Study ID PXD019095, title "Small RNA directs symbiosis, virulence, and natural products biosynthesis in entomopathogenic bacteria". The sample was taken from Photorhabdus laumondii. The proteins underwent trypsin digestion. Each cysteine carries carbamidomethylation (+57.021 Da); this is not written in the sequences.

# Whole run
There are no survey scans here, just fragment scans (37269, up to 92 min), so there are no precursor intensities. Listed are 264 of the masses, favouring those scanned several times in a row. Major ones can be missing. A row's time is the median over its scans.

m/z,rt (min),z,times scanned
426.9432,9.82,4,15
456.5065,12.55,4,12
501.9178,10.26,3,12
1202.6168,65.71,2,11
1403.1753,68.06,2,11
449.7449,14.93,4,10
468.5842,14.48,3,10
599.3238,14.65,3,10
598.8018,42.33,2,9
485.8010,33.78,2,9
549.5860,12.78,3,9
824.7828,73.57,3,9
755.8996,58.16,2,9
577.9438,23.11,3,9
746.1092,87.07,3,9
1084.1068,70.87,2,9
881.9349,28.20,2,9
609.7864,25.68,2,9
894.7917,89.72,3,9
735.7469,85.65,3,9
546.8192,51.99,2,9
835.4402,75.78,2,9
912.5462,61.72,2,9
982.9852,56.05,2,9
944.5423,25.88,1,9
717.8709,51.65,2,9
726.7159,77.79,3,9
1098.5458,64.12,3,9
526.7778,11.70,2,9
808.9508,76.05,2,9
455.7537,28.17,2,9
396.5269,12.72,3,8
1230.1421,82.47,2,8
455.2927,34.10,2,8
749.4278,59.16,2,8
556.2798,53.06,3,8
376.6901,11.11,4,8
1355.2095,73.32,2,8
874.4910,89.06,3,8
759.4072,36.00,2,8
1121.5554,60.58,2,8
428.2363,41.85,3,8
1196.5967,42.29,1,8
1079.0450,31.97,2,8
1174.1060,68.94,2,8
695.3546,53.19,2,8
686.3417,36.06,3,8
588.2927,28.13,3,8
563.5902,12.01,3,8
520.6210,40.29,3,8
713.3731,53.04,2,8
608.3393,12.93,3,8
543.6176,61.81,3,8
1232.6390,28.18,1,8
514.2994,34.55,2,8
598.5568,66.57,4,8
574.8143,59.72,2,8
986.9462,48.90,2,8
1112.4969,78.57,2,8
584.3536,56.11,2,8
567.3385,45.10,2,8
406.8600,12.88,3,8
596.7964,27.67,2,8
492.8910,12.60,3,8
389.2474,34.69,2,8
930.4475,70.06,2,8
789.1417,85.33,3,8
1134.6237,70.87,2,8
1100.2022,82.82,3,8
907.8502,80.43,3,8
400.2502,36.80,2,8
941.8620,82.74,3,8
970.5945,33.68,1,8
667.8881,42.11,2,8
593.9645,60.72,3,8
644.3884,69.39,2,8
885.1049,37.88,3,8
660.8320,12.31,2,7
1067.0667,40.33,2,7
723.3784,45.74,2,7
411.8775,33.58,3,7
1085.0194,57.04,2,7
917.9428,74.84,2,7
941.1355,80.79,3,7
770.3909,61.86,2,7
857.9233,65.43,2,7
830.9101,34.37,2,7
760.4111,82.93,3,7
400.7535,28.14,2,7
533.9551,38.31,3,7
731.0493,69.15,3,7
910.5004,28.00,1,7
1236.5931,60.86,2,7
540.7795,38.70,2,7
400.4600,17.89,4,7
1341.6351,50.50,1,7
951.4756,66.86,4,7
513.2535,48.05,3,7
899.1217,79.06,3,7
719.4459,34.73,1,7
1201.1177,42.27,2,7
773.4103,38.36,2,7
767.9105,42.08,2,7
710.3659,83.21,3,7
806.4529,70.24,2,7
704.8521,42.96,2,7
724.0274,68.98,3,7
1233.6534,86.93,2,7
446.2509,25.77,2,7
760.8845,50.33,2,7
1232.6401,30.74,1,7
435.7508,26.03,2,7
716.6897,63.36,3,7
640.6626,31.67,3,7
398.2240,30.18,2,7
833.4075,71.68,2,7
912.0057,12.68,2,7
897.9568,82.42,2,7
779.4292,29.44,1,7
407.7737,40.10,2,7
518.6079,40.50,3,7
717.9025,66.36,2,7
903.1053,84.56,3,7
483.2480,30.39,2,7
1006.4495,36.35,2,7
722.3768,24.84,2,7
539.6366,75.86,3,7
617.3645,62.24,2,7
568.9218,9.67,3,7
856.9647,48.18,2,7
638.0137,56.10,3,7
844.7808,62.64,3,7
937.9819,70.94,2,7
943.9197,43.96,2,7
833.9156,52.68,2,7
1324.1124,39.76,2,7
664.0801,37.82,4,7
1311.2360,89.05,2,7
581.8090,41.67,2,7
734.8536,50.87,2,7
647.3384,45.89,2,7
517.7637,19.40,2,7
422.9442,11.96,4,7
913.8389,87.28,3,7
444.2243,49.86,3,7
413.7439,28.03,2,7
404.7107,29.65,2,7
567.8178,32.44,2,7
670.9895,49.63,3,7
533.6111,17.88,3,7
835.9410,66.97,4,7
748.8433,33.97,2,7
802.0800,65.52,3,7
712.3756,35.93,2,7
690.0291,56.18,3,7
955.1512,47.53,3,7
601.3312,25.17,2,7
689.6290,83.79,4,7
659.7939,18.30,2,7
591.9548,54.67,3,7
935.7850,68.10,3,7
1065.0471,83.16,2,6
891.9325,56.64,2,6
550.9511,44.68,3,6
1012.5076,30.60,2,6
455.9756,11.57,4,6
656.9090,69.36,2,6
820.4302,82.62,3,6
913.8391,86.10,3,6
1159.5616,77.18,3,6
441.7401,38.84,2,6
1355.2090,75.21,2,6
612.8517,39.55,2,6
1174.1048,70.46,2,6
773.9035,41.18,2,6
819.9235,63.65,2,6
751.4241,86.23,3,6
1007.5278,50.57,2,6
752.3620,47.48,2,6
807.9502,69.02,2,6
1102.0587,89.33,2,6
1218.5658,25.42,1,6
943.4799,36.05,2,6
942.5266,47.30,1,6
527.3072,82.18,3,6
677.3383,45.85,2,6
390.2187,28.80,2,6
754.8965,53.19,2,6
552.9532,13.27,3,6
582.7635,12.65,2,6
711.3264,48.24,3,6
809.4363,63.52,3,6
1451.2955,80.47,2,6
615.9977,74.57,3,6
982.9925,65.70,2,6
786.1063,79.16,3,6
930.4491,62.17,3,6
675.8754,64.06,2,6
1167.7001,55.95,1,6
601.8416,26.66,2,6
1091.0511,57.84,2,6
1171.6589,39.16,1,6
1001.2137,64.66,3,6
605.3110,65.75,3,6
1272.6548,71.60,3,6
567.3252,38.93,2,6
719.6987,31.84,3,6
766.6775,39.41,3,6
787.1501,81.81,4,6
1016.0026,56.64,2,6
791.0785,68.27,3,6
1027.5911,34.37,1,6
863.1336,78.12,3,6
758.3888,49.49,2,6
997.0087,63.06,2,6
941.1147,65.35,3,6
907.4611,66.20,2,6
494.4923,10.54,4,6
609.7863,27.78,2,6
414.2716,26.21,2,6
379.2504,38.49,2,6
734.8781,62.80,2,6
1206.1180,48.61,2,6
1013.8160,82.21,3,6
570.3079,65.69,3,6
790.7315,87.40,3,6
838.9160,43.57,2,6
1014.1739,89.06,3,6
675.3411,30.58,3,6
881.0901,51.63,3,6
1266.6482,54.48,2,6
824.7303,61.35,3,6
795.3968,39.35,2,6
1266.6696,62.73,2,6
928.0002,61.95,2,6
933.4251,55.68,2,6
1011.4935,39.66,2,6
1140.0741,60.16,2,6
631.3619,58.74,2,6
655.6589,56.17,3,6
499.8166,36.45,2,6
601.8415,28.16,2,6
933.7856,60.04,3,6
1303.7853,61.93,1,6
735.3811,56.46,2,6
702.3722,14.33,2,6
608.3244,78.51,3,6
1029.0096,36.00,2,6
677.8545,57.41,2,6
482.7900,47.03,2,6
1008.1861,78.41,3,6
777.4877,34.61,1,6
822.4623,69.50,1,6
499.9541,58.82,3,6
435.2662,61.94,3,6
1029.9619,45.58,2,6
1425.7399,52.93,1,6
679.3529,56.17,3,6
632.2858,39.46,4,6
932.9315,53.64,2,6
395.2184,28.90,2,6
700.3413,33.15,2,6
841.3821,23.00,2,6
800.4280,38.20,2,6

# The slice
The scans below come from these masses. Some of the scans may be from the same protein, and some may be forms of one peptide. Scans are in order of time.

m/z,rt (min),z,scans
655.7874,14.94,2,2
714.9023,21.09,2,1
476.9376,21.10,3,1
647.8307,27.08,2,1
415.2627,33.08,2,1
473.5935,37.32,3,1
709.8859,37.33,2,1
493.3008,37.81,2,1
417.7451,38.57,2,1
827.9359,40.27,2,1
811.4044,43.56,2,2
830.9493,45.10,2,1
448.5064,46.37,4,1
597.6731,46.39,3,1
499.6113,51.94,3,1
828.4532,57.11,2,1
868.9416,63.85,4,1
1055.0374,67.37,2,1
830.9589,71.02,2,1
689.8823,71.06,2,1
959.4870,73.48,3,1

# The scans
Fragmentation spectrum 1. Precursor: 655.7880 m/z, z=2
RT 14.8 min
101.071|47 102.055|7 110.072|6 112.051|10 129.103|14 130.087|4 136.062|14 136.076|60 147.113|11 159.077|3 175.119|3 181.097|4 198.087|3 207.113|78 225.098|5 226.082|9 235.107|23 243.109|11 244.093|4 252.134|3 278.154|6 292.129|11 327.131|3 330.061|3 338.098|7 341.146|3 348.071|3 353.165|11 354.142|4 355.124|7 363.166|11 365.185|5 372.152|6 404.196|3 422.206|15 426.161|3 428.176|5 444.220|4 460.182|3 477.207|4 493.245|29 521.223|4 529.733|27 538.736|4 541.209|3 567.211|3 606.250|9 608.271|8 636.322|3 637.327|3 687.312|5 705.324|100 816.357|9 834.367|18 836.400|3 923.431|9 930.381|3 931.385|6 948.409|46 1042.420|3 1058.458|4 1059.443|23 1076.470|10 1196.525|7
Fragment assignments:
101.071: imm. Q
102.055: imm. E
129.103: y1-H2O+
130.087: y1-NH3+
136.076: imm. Y
147.113: y1+
207.113: a2+
226.082: internal NE-H2O
235.107: b2+
243.109: internal QN
244.093: internal NE
278.154: y2+
292.129: internal YQ
341.146: internal NEP
353.165: y7++
354.142: internal QNE-H2O
363.166: b3+
365.185: y3+
372.152: internal QNE
404.196: y4-H2O+
422.206: y4+
428.176: internal PDAGS
460.182: b4-NH3+
477.207: b4+
493.245: y5+
529.733: y10-H2O++
538.736: y10++
606.250: b5+
608.271: y6+
687.312: y7-H2O+
705.324: y7+
816.357: y8-H2O+
834.367: y8+
931.385: y9-NH3+
948.409: y9+
1058.458: y10-H2O+
1059.443: y10-NH3+
1076.470: y10+
Ranking: {"AYQNEPDAGSMK": "99%"}
Source protein: Sec-independent protein translocase protein TatB (tatB, Q7MZ85)

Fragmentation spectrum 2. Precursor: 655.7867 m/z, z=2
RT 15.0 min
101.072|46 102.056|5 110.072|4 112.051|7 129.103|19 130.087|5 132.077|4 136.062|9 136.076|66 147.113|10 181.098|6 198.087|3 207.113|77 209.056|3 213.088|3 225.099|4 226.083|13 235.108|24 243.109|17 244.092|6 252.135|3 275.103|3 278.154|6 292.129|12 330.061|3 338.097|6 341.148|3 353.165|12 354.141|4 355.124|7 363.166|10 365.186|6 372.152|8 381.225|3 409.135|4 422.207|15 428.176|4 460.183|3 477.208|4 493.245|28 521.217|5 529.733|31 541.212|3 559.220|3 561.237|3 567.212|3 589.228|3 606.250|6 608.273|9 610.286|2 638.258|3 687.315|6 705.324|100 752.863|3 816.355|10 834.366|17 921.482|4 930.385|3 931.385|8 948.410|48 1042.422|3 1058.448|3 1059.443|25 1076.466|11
The same precursor as scan 1 and at about the same time. Recurring here: that scan's y4+, y5+, y6+, y7+, y7++, y8+, y9+ and y10+.
Fragment assignments:
101.072: imm. Q
102.056: imm. E
129.103: y1-H2O+
130.087: y1-NH3+
136.076: imm. Y
147.113: y1+
207.113: a2+
213.088: internal PD
226.083: internal NE-H2O
235.108: b2+
243.109: internal QN
244.092: internal NE
278.154: y2+
292.129: internal YQ
341.148: internal NEP
353.165: y7++
354.141: internal QNE-H2O
363.166: b3+
365.186: y3+
372.152: internal QNE
422.207: y4+
428.176: internal PDAGS
460.183: b4-NH3+
477.208: b4+
493.245: y5+
529.733: y10-H2O++
559.220: internal PDAGSM
589.228: b5-NH3+
606.250: b5+
608.273: y6+
687.315: y7-H2O+
705.324: y7+
816.355: y8-H2O+
834.366: y8+
931.385: y9-NH3+
948.410: y9+
1058.448: y10-H2O+
1059.443: y10-NH3+
1076.466: y10+
Ranking: {"AYQNEPDAGSMK": "99%"}
Source protein: Sec-independent protein translocase protein TatB (tatB, Q7MZ85)

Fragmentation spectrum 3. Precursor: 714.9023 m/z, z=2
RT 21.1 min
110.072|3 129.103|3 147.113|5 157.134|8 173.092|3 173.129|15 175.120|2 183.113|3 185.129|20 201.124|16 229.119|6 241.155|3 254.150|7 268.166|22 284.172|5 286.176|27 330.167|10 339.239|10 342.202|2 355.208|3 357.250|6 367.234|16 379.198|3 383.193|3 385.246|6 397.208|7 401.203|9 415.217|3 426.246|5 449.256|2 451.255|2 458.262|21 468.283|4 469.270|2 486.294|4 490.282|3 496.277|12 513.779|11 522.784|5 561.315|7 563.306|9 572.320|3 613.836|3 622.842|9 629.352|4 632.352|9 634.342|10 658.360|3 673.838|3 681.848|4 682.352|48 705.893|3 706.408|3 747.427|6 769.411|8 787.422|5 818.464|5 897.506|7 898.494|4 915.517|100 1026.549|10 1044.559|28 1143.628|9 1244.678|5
Fragment assignments:
110.072: imm. H
129.103: y1-H2O+
147.113: y1+
157.134: a2+
173.092: internal AT
173.129: internal TV-CO
183.113: internal TV-H2O
185.129: b2+
201.124: internal TV
229.119: internal VE
268.166: b3-H2O+
284.172: y2+
286.176: b3+
330.167: internal TVE
355.208: y3+
357.250: a4+
367.234: b4-H2O+
385.246: b4+
397.208: internal VEPA
401.203: internal ATVE
426.246: y4+
458.262: y9++
490.282: internal PALAH
496.277: b5-H2O+
513.779: y10-H2O++
522.784: y10++
561.315: internal PALAHA
563.306: y5+
572.320: y11++
613.836: y12-H2O++
622.842: y12++
634.342: y6+
658.360: y13++
705.893: precursor-H2O++
747.427: y7+
818.464: y8+
898.494: y9-NH3+
915.517: y9+
1026.549: y10-H2O+
1044.559: y10+
1143.628: y11+
1244.678: y12+
Ranking: {"LATVEPALAHAAHK": "99%"}
Source protein: D-amino acid dehydrogenase (dadA, Q7N3Z6)

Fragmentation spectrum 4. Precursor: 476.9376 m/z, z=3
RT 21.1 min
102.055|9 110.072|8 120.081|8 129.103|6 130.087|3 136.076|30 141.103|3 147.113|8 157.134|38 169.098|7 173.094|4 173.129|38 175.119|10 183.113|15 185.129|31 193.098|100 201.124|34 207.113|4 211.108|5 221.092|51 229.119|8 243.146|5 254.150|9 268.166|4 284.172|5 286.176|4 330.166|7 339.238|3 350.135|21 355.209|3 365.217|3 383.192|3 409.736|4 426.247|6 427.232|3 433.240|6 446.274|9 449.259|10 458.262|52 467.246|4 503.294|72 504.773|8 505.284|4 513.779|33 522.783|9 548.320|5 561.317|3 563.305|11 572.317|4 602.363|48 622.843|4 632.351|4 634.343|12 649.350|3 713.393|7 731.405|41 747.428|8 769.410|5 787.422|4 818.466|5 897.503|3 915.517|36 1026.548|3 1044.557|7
Same neutral mass as scan 3, in a different charge state and at about the same time. Recurring here: that scan's y7+, y8+, y9+, y9++, y10+, y10++, y11++ and y12++.
Fragment assignments:
102.055: imm. E
110.072: imm. H
129.103: y1-H2O+
130.087: y1-NH3+
147.113: y1+
157.134: a2+
185.129: b2+
268.166: b3-H2O+
284.172: y2+
286.176: b3+
330.166: internal TVE
355.209: y3+
409.736: y8++
426.247: y4+
458.262: y9++
513.779: y10-H2O++
522.783: y10++
561.317: internal PALAHA
563.305: y5+
572.317: y11++
622.843: y12++
634.343: y6+
649.350: y13-H2O++
747.428: y7+
818.466: y8+
915.517: y9+
1026.548: y10-H2O+
1044.557: y10+
Ranking: {"LATVEPALAHAAHK": "99%"}
Source protein: D-amino acid dehydrogenase (dadA, Q7N3Z6)
Another precursor seems to contribute: GYEVGGTIR, 2+, precursor 476.25. Ions: y1+ 175.119, b2+ 221.092, b3+ 350.135, y4+ 446.274, y5+ 503.294, y6+ 602.363, y7+ 731.405

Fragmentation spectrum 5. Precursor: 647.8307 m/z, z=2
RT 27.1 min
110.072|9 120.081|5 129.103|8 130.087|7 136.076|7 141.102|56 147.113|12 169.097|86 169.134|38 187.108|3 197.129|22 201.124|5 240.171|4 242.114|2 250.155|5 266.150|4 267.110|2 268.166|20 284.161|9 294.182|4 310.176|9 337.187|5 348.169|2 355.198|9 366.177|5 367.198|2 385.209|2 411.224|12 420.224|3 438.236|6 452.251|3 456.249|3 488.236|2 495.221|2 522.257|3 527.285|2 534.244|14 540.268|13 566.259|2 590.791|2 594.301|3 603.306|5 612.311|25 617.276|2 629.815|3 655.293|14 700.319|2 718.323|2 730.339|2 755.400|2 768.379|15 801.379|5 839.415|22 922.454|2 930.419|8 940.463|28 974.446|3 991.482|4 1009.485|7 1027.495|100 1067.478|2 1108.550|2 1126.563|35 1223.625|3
Fragment assignments:
129.103: y1-H2O+
130.087: y1-NH3+
136.076: imm. Y
141.102: a2+
147.113: y1+
169.097: b2+
169.134: internal PV-CO
187.108: internal VS
197.129: internal PV
240.171: a3+
250.155: b3-H2O+
266.150: internal PVS-H2O
268.166: b3+
284.161: internal PVS
310.176: y2+
337.187: b4-H2O+
355.198: b4+
385.209: internal PVST
411.224: y3+
438.236: b5-H2O+
456.249: b5+
522.257: y4-H2O+
527.285: b6+
540.268: y4+
603.306: y11-H2O++
612.311: y11++
655.293: y5+
755.400: b8+
768.379: y6+
839.415: y7+
922.454: y8-H2O+
940.463: y8+
1009.485: y9-H2O+
1027.495: y9+
1108.550: y10-H2O+
1126.563: y10+
1223.625: y11+
Ranking: {"APVSTALDETYK": "99%"}
Source protein: D-amino acid dehydrogenase (dadA, Q7N3Z6)

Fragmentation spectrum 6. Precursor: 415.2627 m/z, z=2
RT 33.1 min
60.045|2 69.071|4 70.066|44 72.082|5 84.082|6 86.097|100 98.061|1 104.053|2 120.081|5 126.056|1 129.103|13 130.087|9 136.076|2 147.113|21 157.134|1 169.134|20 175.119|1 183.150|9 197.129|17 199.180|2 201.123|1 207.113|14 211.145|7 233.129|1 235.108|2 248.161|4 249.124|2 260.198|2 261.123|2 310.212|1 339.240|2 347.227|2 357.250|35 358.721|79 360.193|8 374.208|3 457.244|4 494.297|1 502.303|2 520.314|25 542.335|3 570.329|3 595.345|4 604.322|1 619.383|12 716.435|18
Fragment assignments:
70.066: imm. P
72.082: imm. V
84.082: imm. K-NH3
86.097: imm. L/I
129.103: y1-H2O+
130.087: y1-NH3+
136.076: imm. Y
147.113: y1+
169.134: internal PV-CO
183.150: a2+
197.129: internal PV
211.145: b2+
233.129: internal YP-CO
260.198: y2+
261.123: internal YP
310.212: b3+
339.240: y3-H2O+
357.250: y3+
358.721: y6++
360.193: internal PVY
374.208: internal YPL
457.244: internal PVYP
502.303: y4-H2O+
520.314: y4+
542.335: a5+
570.329: b5+
619.383: y5+
716.435: y6+
Ranking: {"IPVYPLK": "99%"}
Source protein: D-amino acid dehydrogenase (dadA, Q7N3Z6)

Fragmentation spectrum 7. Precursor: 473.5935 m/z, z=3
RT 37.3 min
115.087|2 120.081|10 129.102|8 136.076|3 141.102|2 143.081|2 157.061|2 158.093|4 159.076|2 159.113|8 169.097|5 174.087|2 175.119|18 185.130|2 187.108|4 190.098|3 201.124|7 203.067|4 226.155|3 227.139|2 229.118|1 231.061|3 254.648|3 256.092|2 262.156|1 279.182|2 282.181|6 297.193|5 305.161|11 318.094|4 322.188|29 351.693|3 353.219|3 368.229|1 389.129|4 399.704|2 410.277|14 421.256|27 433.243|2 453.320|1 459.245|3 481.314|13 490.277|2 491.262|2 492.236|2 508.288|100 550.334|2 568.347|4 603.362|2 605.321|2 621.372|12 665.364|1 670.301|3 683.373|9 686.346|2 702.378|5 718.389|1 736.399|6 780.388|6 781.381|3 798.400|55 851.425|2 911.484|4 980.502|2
Fragment assignments:
120.081: imm. F
141.102: internal PA-CO
158.093: y1-NH3+
159.076: internal AS
159.113: internal SV-CO
169.097: internal PA
175.119: y1+
185.130: internal AI
187.108: internal SV
201.124: internal LS
203.067: internal SD
226.155: b2+
229.118: internal DL
231.061: internal DD
254.648: y4++
279.182: b3-H2O+
282.181: internal PAI
297.193: b3+
305.161: y2-NH3+
318.094: internal SDD
322.188: y2+
353.219: internal PAIA
389.129: internal ASDD
399.704: b8++
410.277: b4+
421.256: y3+
453.320: a5+
481.314: b5+
490.277: y4-H2O+
491.262: y4-NH3+
508.288: y4+
550.334: b6-H2O+
568.347: b6+
603.362: y5-H2O+
621.372: y5+
665.364: b7-H2O+
683.373: b7+
718.389: y6-H2O+
736.399: y6+
780.388: b8-H2O+
781.381: b8-NH3+
798.400: b8+
851.425: y7+
911.484: b9+
980.502: b10-H2O+
Ranking: {"KPAIASDDLSVFR": "99%"}
Source protein: D-amino acid dehydrogenase (dadA, Q7N3Z6)

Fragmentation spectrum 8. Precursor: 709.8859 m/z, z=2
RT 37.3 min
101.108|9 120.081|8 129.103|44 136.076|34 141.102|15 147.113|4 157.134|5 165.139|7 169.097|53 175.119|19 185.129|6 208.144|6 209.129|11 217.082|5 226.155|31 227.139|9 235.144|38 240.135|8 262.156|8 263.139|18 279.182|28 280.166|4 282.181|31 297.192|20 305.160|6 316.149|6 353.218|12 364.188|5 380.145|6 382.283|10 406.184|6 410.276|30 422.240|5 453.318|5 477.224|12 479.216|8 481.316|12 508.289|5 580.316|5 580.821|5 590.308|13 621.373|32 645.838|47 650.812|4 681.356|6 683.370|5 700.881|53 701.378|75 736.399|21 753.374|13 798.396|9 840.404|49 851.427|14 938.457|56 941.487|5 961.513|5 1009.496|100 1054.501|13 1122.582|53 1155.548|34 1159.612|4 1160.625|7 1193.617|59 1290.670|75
The same neutral mass as scan 7, in a different charge state and at about the same time. The peaks in common include that scan's b5+, b7+, b8+, y1+, y4+, y5+, y6+ and y7+.
Fragment assignments:
101.108: a1+
120.081: imm. F
141.102: internal PA-CO
157.134: internal AI-CO
169.097: internal PA
175.119: y1+
185.129: internal AI
208.144: b2-H2O+
209.129: b2-NH3+
226.155: b2+
279.182: b3-H2O+
280.166: b3-NH3+
282.181: internal PAI
297.192: b3+
305.160: y2-NH3+
316.149: internal DLS
353.218: internal PAIA
382.283: a4+
410.276: b4+
453.318: a5+
481.316: b5+
508.289: y4+
621.373: y5+
645.838: y12++
683.370: b7+
700.881: precursor-H2O++
701.378: precursor-NH3++
736.399: y6+
798.396: b8+
851.427: y7+
938.457: y8+
1009.496: y9+
1122.582: y10+
1193.617: y11+
1290.670: y12+
Ranking: {"KPAIASDDLSVFR": "99%"}
Source protein: D-amino acid dehydrogenase (dadA, Q7N3Z6)

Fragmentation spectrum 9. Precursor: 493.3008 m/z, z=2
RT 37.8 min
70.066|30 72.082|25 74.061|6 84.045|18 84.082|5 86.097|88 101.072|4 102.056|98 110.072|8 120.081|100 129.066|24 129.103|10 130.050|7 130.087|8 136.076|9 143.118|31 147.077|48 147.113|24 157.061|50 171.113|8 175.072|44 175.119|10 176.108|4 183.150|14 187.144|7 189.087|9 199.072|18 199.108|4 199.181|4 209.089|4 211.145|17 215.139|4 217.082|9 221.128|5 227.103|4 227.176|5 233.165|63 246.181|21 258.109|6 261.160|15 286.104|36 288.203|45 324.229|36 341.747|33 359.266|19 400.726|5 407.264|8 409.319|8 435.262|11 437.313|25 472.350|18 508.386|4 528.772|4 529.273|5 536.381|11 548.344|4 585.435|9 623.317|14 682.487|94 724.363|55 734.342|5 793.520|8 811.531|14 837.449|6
Fragment assignments:
70.066: imm. P
72.082: imm. V
84.045: imm. E-H2O
84.082: imm. K-NH3
86.097: imm. L/I
102.056: imm. E
129.103: y1-H2O+
130.087: y1-NH3+
147.077: a2+
147.113: y1+
157.061: b2-H2O+
175.072: b2+
183.150: internal PL-CO
189.087: internal SE-CO
199.072: internal SE-H2O
199.108: internal EP-CO
199.181: internal LL-CO
209.089: internal EP-H2O
211.145: internal PL
217.082: internal SE
227.103: internal EP
227.176: internal LL
246.181: y2+
286.104: b3-H2O+
324.229: internal PLL
341.747: y6++
359.266: y3+
437.313: internal PLLI
472.350: y4+
536.381: internal PLLIV
585.435: y5+
682.487: y6+
793.520: y7-H2O+
811.531: y7+
Ranking: {"SSEPLLIVK": "99%"}
Source protein: Oligopeptide ABC transporter ATP-binding protein OppD (oppD, A0A6L9JQN0)

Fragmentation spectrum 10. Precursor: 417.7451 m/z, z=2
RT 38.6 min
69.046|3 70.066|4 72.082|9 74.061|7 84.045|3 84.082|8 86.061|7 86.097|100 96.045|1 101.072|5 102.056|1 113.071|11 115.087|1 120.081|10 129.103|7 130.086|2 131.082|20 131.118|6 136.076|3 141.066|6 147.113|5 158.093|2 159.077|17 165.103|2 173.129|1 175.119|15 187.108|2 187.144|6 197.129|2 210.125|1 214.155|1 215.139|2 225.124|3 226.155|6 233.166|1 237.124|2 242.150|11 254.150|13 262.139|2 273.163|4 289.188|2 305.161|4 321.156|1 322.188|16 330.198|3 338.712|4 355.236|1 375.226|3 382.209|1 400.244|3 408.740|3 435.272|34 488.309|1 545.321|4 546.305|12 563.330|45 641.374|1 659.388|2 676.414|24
Fragment assignments:
74.061: imm. T
84.045: imm. Q-NH3
86.097: imm. L/I
101.072: imm. Q
120.081: imm. F
131.082: a2+
141.066: b2-H2O+
158.093: y1-NH3+
159.077: b2+
175.119: y1+
187.144: internal TL-CO
197.129: internal TL-H2O
214.155: internal LQ-CO
215.139: internal TL
242.150: internal LQ
254.150: b3-H2O+
305.161: y2-NH3+
322.188: y2+
330.198: y5-NH3++
338.712: y5++
355.236: internal LQL
382.209: b4-H2O+
408.740: precursor-H2O++
435.272: y3+
545.321: y4-H2O+
546.305: y4-NH3+
563.330: y4+
659.388: y5-NH3+
676.414: y5+
Ranking: {"GTLQLFR": "99%"}
Source protein: D-amino acid dehydrogenase (dadA, Q7N3Z6)

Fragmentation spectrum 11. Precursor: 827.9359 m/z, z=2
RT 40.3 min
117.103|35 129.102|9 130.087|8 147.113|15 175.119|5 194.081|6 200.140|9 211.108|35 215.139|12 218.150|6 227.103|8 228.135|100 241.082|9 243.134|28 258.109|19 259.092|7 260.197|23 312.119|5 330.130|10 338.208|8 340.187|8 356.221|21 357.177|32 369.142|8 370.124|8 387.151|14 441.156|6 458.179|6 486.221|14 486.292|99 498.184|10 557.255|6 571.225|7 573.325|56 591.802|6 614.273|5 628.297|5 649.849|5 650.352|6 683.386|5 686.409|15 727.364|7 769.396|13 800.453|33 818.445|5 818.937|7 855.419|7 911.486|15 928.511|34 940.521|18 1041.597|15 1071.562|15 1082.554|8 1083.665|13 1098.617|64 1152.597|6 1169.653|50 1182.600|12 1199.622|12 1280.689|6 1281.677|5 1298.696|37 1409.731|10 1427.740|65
Fragment assignments:
129.102: y1-H2O+
130.087: y1-NH3+
147.113: y1+
200.140: a2+
211.108: b2-NH3+
227.103: internal PE
228.135: b2+
241.082: internal EE-H2O
258.109: internal QE
259.092: internal EE
260.197: y2+
312.119: internal EEA-H2O
330.130: internal EEA
340.187: internal PEL
357.177: b3+
369.142: internal QEE-H2O
387.151: internal QEE
486.221: b4+
486.292: y4+
557.255: b5+
573.325: y5+
614.273: b6+
649.849: y12++
650.352: y12++ iso1
686.409: y6+
727.364: b7+
769.396: y14-H2O++
800.453: y7+
818.937: precursor-H2O++
855.419: b8+
911.486: y8-NH3+
928.511: y8+
1041.597: y9+
1082.554: b10+
1098.617: y10+
1169.653: y11+
1280.689: y12-H2O+
1281.677: y12-NH3+
1298.696: y12+
1409.731: y13-H2O+
1427.740: y13+
Ranking: {"VQEEAGLQNLSPELK": "99%"}
Source protein: Sec-independent protein translocase protein TatB (tatB, Q7MZ85)
Another precursor seems to contribute: ELLVQMGSLHTQVAK, 2+, precursor 827.45. Ions: y2+ 218.150, b2+ 243.134, b3+ 356.221, y6+ 683.386, y9+ 940.521, y10+ 1071.562, y11+ 1199.622

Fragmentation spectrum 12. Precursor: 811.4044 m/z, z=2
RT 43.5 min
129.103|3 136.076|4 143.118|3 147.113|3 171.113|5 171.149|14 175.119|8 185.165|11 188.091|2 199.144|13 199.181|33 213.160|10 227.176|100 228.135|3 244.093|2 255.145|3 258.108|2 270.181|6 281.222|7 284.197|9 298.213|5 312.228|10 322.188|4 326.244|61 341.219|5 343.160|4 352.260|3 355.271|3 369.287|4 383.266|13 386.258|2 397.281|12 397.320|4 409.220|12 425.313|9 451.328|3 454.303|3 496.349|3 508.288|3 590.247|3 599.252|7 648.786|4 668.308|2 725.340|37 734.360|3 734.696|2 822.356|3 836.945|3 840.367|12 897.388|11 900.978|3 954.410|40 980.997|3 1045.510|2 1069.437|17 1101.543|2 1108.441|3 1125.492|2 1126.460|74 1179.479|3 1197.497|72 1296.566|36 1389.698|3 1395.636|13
Fragment assignments: nothing assigned
Ranking: none found

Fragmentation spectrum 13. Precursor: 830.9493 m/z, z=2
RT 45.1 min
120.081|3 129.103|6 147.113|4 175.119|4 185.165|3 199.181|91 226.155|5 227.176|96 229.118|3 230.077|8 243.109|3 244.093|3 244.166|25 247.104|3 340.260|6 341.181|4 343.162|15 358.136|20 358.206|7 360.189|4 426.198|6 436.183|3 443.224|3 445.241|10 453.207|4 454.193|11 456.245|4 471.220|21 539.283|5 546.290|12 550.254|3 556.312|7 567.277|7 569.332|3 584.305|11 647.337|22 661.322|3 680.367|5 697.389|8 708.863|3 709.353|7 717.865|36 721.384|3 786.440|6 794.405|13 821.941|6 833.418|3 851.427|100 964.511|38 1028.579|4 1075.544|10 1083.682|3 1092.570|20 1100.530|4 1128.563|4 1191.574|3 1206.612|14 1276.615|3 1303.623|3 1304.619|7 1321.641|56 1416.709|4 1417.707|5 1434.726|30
Fragment assignments:
129.103: y1-H2O+
147.113: y1+
199.181: a2+
227.176: b2+
340.260: b3+
584.305: b9++
661.322: y10++
708.863: y11-H2O++
709.353: y11-NH3++
717.865: y11++
821.941: precursor-H2O++
1303.623: y10-H2O+
1304.619: b10+
1321.641: y10+
1416.709: y11-H2O+
1417.707: y11-NH3+
1434.726: y11+
Ranking: {"IILNYYSYHHPLK": "55%", "IILNYYSYHHLPK": "15%"}
Source protein: Ribonucleoside-diphosphate reductase subunit beta (nrdF, A0A6L9JNR6), if the peptide is right

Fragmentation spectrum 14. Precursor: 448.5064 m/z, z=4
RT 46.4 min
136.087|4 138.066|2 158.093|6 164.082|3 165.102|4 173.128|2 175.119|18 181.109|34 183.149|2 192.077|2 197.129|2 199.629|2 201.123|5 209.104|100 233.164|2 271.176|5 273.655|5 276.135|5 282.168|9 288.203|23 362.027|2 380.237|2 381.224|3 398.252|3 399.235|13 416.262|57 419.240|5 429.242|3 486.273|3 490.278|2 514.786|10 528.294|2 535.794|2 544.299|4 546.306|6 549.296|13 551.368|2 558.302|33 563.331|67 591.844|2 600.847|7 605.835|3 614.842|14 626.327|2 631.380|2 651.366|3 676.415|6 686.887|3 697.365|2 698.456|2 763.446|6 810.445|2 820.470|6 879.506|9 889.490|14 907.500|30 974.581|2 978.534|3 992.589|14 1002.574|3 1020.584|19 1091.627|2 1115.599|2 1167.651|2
Fragment assignments:
158.093: y1-NH3+
173.128: internal SL-CO
175.119: y1+
181.109: a2+
201.123: internal SL
209.104: b2+
271.176: y2-NH3+
273.655: y4-NH3++
276.135: internal FQ
282.168: y4++
288.203: y2+
380.237: b7++
398.252: y3-H2O+
399.235: y3-NH3+
416.262: y3+
419.240: b4+
486.273: b9++
490.278: b5+
514.786: b10++
546.306: y4-NH3+
549.296: b11-H2O++
551.368: internal PLAIR
558.302: b11++
563.331: y4+
605.835: b12-H2O++
614.842: b12++
651.366: y11++
676.415: y5+
686.887: y12++
763.446: y6+
820.470: y7+
1115.599: b11+
Ranking: {"HAPLAIRPDGSLFQLR": "99%"}
Source protein: D-amino acid dehydrogenase (dadA, Q7N3Z6)

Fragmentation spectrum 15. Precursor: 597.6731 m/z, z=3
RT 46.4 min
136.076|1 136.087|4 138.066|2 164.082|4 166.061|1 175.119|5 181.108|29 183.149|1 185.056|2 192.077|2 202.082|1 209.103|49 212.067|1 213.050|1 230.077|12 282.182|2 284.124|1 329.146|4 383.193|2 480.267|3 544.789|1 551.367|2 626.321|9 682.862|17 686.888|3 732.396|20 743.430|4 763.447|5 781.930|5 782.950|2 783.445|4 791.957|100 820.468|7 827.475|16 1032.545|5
The same neutral mass as scan 14, at another charge and at about the same time. Recurring here: that scan's b2+, y1+, y6+, y7+ and y12++.
Fragment assignments:
175.119: y1+
181.108: a2+
209.103: b2+
282.182: internal APL
551.367: internal PLAIR
686.888: y12++
743.430: y13++
763.447: y6+
782.950: y14-H2O++
783.445: y14-NH3++
791.957: y14++
820.468: y7+
827.475: y15++
1032.545: y9+
Ranking: {"HAPLAIRPDGSLFQLR": "99%"}
Source protein: D-amino acid dehydrogenase (dadA, Q7N3Z6)

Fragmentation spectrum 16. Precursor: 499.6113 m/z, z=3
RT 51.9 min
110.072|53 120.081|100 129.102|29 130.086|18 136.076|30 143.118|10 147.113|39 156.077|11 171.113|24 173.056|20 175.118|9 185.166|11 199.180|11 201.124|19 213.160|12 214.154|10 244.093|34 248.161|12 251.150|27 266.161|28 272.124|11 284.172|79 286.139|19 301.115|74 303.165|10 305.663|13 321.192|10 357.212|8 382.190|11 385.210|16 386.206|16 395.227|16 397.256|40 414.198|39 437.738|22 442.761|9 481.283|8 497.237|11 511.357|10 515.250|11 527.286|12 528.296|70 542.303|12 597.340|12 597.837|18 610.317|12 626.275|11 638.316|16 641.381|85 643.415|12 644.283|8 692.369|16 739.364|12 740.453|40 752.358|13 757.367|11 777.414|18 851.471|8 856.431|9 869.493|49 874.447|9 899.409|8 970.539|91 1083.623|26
Fragment assignments:
110.072: imm. H
129.102: y1-H2O+
130.086: y1-NH3+
143.118: a2+
147.113: y1+
171.113: b2+
173.056: internal GD
185.166: internal VL-CO
213.160: internal VL
244.093: internal DQ
251.150: internal LH
266.161: y2-H2O+
284.172: y2+
286.139: b3+
301.115: internal GDQ
321.192: y5++
382.190: internal MLH
386.206: a4+
397.256: y3+
414.198: b4+
527.286: b5+
528.296: y4+
597.340: y10-H2O++
597.837: y10-NH3++
610.317: b6-H2O+
641.381: y5+
692.369: y12++
739.364: b7-H2O+
740.453: y6+
757.367: b7+
869.493: y7+
970.539: y8+
1083.623: y9+
Ranking: {"IGDQLTEVLMLHK": "99%"}
Source protein: Oligopeptide ABC transporter ATP-binding protein OppD (oppD, A0A6L9JQN0)

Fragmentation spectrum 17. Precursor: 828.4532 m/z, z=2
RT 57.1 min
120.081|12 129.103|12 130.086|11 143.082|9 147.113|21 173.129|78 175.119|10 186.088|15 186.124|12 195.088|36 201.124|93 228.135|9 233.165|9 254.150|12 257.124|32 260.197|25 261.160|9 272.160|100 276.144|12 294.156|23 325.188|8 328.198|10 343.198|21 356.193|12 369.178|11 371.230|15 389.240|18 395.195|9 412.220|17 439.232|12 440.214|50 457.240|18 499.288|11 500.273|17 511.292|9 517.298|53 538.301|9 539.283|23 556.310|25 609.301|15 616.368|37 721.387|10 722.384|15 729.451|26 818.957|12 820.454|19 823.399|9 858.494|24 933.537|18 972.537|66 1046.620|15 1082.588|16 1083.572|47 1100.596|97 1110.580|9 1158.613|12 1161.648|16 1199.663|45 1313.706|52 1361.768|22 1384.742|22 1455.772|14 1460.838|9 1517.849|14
Fragment assignments:
129.103: y1-H2O+
130.086: y1-NH3+
143.082: internal AA
147.113: y1+
173.129: a2+
186.088: internal AN
201.124: b2+
228.135: internal VQ
254.150: b3-H2O+
257.124: internal AAN
260.197: y2+
272.160: b3+
325.188: b4-H2O+
343.198: b4+
356.193: internal AANV
371.230: y3-H2O+
389.240: y3+
439.232: b5-H2O+
440.214: b5-NH3+
457.240: b5+
499.288: y4-H2O+
500.273: y4-NH3+
517.298: y4+
538.301: b6-H2O+
539.283: b6-NH3+
556.310: b6+
616.368: y5+
729.451: y6+
858.494: y7+
972.537: y8+
1082.588: y9-H2O+
1083.572: y9-NH3+
1100.596: y9+
1199.663: y10+
1313.706: y11+
1384.742: y12+
1455.772: y13+
Ranking: {"SLAANVQNELVQELK": "99%"}
Source protein: Sec-independent protein translocase protein TatB (tatB, Q7MZ85)
Another precursor seems to contribute: HGVSLDIIVTSTGLSR, 2+, precursor 827.96. Ions: y1+ 175.119, b2+ 195.088, b3+ 294.156, b6+ 609.301, y7+ 721.387, b7+ 722.384, y8+ 820.454, y9+ 933.537, y10+ 1046.620, y11+ 1161.648, y13+ 1361.768, y14+ 1460.838, y15+ 1517.849

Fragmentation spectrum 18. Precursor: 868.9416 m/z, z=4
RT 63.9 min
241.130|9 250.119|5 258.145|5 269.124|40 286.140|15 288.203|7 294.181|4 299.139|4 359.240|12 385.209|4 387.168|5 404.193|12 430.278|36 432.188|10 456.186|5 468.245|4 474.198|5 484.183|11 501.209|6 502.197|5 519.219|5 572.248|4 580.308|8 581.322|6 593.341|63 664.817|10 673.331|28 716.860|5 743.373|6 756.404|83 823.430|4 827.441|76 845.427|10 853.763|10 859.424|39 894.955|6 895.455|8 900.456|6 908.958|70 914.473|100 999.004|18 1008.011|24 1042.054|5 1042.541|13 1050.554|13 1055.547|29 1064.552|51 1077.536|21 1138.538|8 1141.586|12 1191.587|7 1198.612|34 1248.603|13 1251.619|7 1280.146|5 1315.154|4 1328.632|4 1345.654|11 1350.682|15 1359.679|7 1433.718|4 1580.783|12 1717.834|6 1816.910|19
Fragment assignments: nothing assigned
Ranking: none found

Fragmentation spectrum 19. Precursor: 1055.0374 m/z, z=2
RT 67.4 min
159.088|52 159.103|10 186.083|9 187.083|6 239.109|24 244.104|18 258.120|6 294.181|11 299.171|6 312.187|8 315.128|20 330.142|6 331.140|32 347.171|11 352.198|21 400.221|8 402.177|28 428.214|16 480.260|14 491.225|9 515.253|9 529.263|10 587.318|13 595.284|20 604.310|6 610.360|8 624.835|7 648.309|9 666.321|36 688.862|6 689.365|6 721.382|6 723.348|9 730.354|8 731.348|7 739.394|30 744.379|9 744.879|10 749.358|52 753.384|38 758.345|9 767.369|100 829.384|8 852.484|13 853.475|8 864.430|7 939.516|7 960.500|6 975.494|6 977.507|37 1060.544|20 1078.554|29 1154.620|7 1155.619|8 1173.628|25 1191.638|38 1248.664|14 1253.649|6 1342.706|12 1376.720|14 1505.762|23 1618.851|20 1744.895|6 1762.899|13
Fragment assignments: nothing assigned
Ranking: unidentified

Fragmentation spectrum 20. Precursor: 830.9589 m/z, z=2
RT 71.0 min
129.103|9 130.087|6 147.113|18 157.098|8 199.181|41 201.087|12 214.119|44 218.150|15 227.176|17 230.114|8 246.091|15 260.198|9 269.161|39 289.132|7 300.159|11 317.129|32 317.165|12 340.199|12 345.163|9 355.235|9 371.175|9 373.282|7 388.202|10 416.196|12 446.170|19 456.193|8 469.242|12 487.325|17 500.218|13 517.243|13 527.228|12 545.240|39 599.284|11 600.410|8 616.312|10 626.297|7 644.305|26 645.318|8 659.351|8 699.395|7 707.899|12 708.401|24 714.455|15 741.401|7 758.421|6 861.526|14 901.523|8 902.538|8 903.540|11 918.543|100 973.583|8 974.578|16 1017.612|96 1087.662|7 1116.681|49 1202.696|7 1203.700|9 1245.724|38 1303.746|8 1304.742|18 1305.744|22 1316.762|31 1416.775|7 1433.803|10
Fragment assignments:
129.103: a2+
130.087: y1-NH3+
147.113: y1+
157.098: b2+
199.181: internal LL-CO
201.087: internal AE
214.119: b3+
227.176: internal LL
246.091: internal GGM
260.198: y2+
300.159: internal AEV
317.129: internal GGMA
317.165: a4+
345.163: b4+
373.282: y3+
388.202: a5+
416.196: b5+
487.325: y4+
517.243: a6+
527.228: b6-H2O+
545.240: b6+
600.410: y5+
616.312: a7+
626.297: b7-H2O+
644.305: b7+
645.318: b7+ iso1
714.455: y6+
861.526: y7+
901.523: y8-NH3+
902.538: y8-NH3+ iso1
918.543: y8+
1017.612: y9+
1116.681: y10+
1245.724: y11+
1316.762: y12+
Ranking: {"VGGMAEVVGFNLNLLK": "99%"}
Source protein: D-amino acid dehydrogenase (dadA, Q7N3Z6)

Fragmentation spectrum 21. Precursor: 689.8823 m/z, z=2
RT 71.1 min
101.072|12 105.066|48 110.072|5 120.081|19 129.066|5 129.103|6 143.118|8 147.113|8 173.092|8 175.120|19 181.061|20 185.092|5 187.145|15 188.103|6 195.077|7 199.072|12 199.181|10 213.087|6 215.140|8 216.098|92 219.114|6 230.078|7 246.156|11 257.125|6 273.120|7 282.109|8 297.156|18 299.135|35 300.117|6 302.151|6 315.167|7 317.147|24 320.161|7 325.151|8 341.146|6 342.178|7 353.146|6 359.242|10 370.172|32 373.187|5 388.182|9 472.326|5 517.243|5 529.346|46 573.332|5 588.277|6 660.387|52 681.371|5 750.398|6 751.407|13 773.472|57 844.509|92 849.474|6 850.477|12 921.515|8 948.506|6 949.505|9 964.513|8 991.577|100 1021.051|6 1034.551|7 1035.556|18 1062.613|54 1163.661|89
Fragment assignments:
101.072: imm. Q
120.081: imm. F
173.092: internal TA
175.120: y1+
188.103: a2+
199.072: b2-NH3+
216.098: b2+
219.114: internal AF
246.156: y2+
299.135: b3-H2O+
300.117: b3-NH3+
302.151: internal LMG
317.147: b3+
320.161: internal TAF
359.242: y3+
370.172: b4-H2O+
373.187: internal ALMG
388.182: b4+
472.326: y4+
517.243: b5-H2O+
529.346: y5+
573.332: y11-H2O++
588.277: b6-H2O+
660.387: y6+
681.371: precursor-NH3++
773.472: y7+
844.509: y8+
991.577: y9+
1062.613: y10+
1163.661: y11+
Ranking: {"SQTAFALMGLLAR": "99%"}
Source protein: Oligopeptide ABC transporter ATP-binding protein OppD (oppD, A0A6L9JQN0)

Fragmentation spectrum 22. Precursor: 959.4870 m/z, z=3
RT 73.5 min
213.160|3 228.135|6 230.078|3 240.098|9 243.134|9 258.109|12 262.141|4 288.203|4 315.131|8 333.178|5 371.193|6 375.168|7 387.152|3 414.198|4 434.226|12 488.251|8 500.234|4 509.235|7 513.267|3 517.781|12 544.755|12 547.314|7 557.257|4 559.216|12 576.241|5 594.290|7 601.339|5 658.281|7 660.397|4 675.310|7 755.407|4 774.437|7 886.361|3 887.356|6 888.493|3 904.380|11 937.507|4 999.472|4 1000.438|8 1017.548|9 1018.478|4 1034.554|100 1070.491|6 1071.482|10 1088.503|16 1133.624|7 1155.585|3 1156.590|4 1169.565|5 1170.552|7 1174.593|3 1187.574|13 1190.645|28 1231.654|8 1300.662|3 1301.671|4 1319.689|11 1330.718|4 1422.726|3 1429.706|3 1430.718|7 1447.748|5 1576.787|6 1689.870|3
Fragment assignments:
213.160: internal VL
228.135: internal NL
230.078: internal DN
240.098: internal EQ-H2O
243.134: internal LE
258.109: internal EQ
262.141: y2+
315.131: internal QEG
333.178: y3+
371.193: internal LEQ
375.168: internal PYN
387.152: internal EQE
414.198: internal NDIA
434.226: y4+
488.251: internal PYNL
500.234: internal LEQE
517.781: y9++
547.314: y5+
559.216: b5-NH3+
576.241: b5+
601.339: internal PYNLL
658.281: b6-NH3+
660.397: y6+
675.310: b6+
774.437: y7+
887.356: b8-NH3+
904.380: b8+
937.507: y8+
1000.438: b9-NH3+
1034.554: y9+
1070.491: b10-H2O+
1071.482: b10-NH3+
1088.503: b10+
1133.624: y10+
1169.565: b11-H2O+
1170.552: b11-NH3+
1187.574: b11+
1190.645: y11+
1300.662: b12+
1301.671: y12-H2O+
1319.689: y12+
1429.706: b13+
1430.718: y13-NH3+
1447.748: y13+
1576.787: y14+
1689.870: y15+
Ranking: {"QFDNAVNDIAVLEQEGVPYNLLTADK": "99%"}
Source protein: D-amino acid dehydrogenase (dadA, Q7N3Z6)

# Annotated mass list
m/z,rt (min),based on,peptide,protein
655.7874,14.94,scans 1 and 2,AYQNEPDAGSMK,tatB
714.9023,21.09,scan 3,LATVEPALAHAAHK,dadA
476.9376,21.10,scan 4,LATVEPALAHAAHK,dadA
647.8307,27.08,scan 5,APVSTALDETYK,dadA
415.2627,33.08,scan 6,IPVYPLK,dadA
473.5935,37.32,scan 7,KPAIASDDLSVFR,dadA
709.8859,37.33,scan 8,KPAIASDDLSVFR,dadA
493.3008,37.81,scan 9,SSEPLLIVK,oppD
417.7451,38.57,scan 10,GTLQLFR,dadA
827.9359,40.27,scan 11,VQEEAGLQNLSPELK,tatB
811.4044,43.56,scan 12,no label,-
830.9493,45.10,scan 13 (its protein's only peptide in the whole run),IILNYYSYHHPLK (uncertain),"nrdF, if the peptide is right (rests on one peptide)"
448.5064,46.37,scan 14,HAPLAIRPDGSLFQLR,dadA
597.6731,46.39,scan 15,HAPLAIRPDGSLFQLR,dadA
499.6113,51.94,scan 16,IGDQLTEVLMLHK,oppD
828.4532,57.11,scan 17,SLAANVQNELVQELK,tatB
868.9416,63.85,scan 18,no label,-
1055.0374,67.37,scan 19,no label,-
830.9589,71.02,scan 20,VGGMAEVVGFNLNLLK,dadA
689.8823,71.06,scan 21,SQTAFALMGLLAR,oppD
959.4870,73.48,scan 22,QFDNAVNDIAVLEQEGVPYNLLTADK,dadA

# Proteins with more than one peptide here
- Scans 1, 2, 11 and 17: 3 peptides of Sec-independent protein translocase protein TatB (tatB, Q7MZ85). These scans cover residues 41-55, 66-80 and 96-107 of its 147 residues.
- Scans 3, 4, 5, 6, 7, 8, 10, 14, 15, 20 and 22: 8 peptides of D-amino acid dehydrogenase (dadA, Q7N3Z6). These scans cover residues 72-87, 136-142, 146-185, 267-273, 287-298, 310-325 and 402-414 of its 436 residues.
- Scans 9, 16 and 21: 3 peptides of Oligopeptide ABC transporter ATP-binding protein OppD (oppD, A0A6L9JQN0). These scans cover residues 9-17, 57-69 and 117-129 of its 332 residues.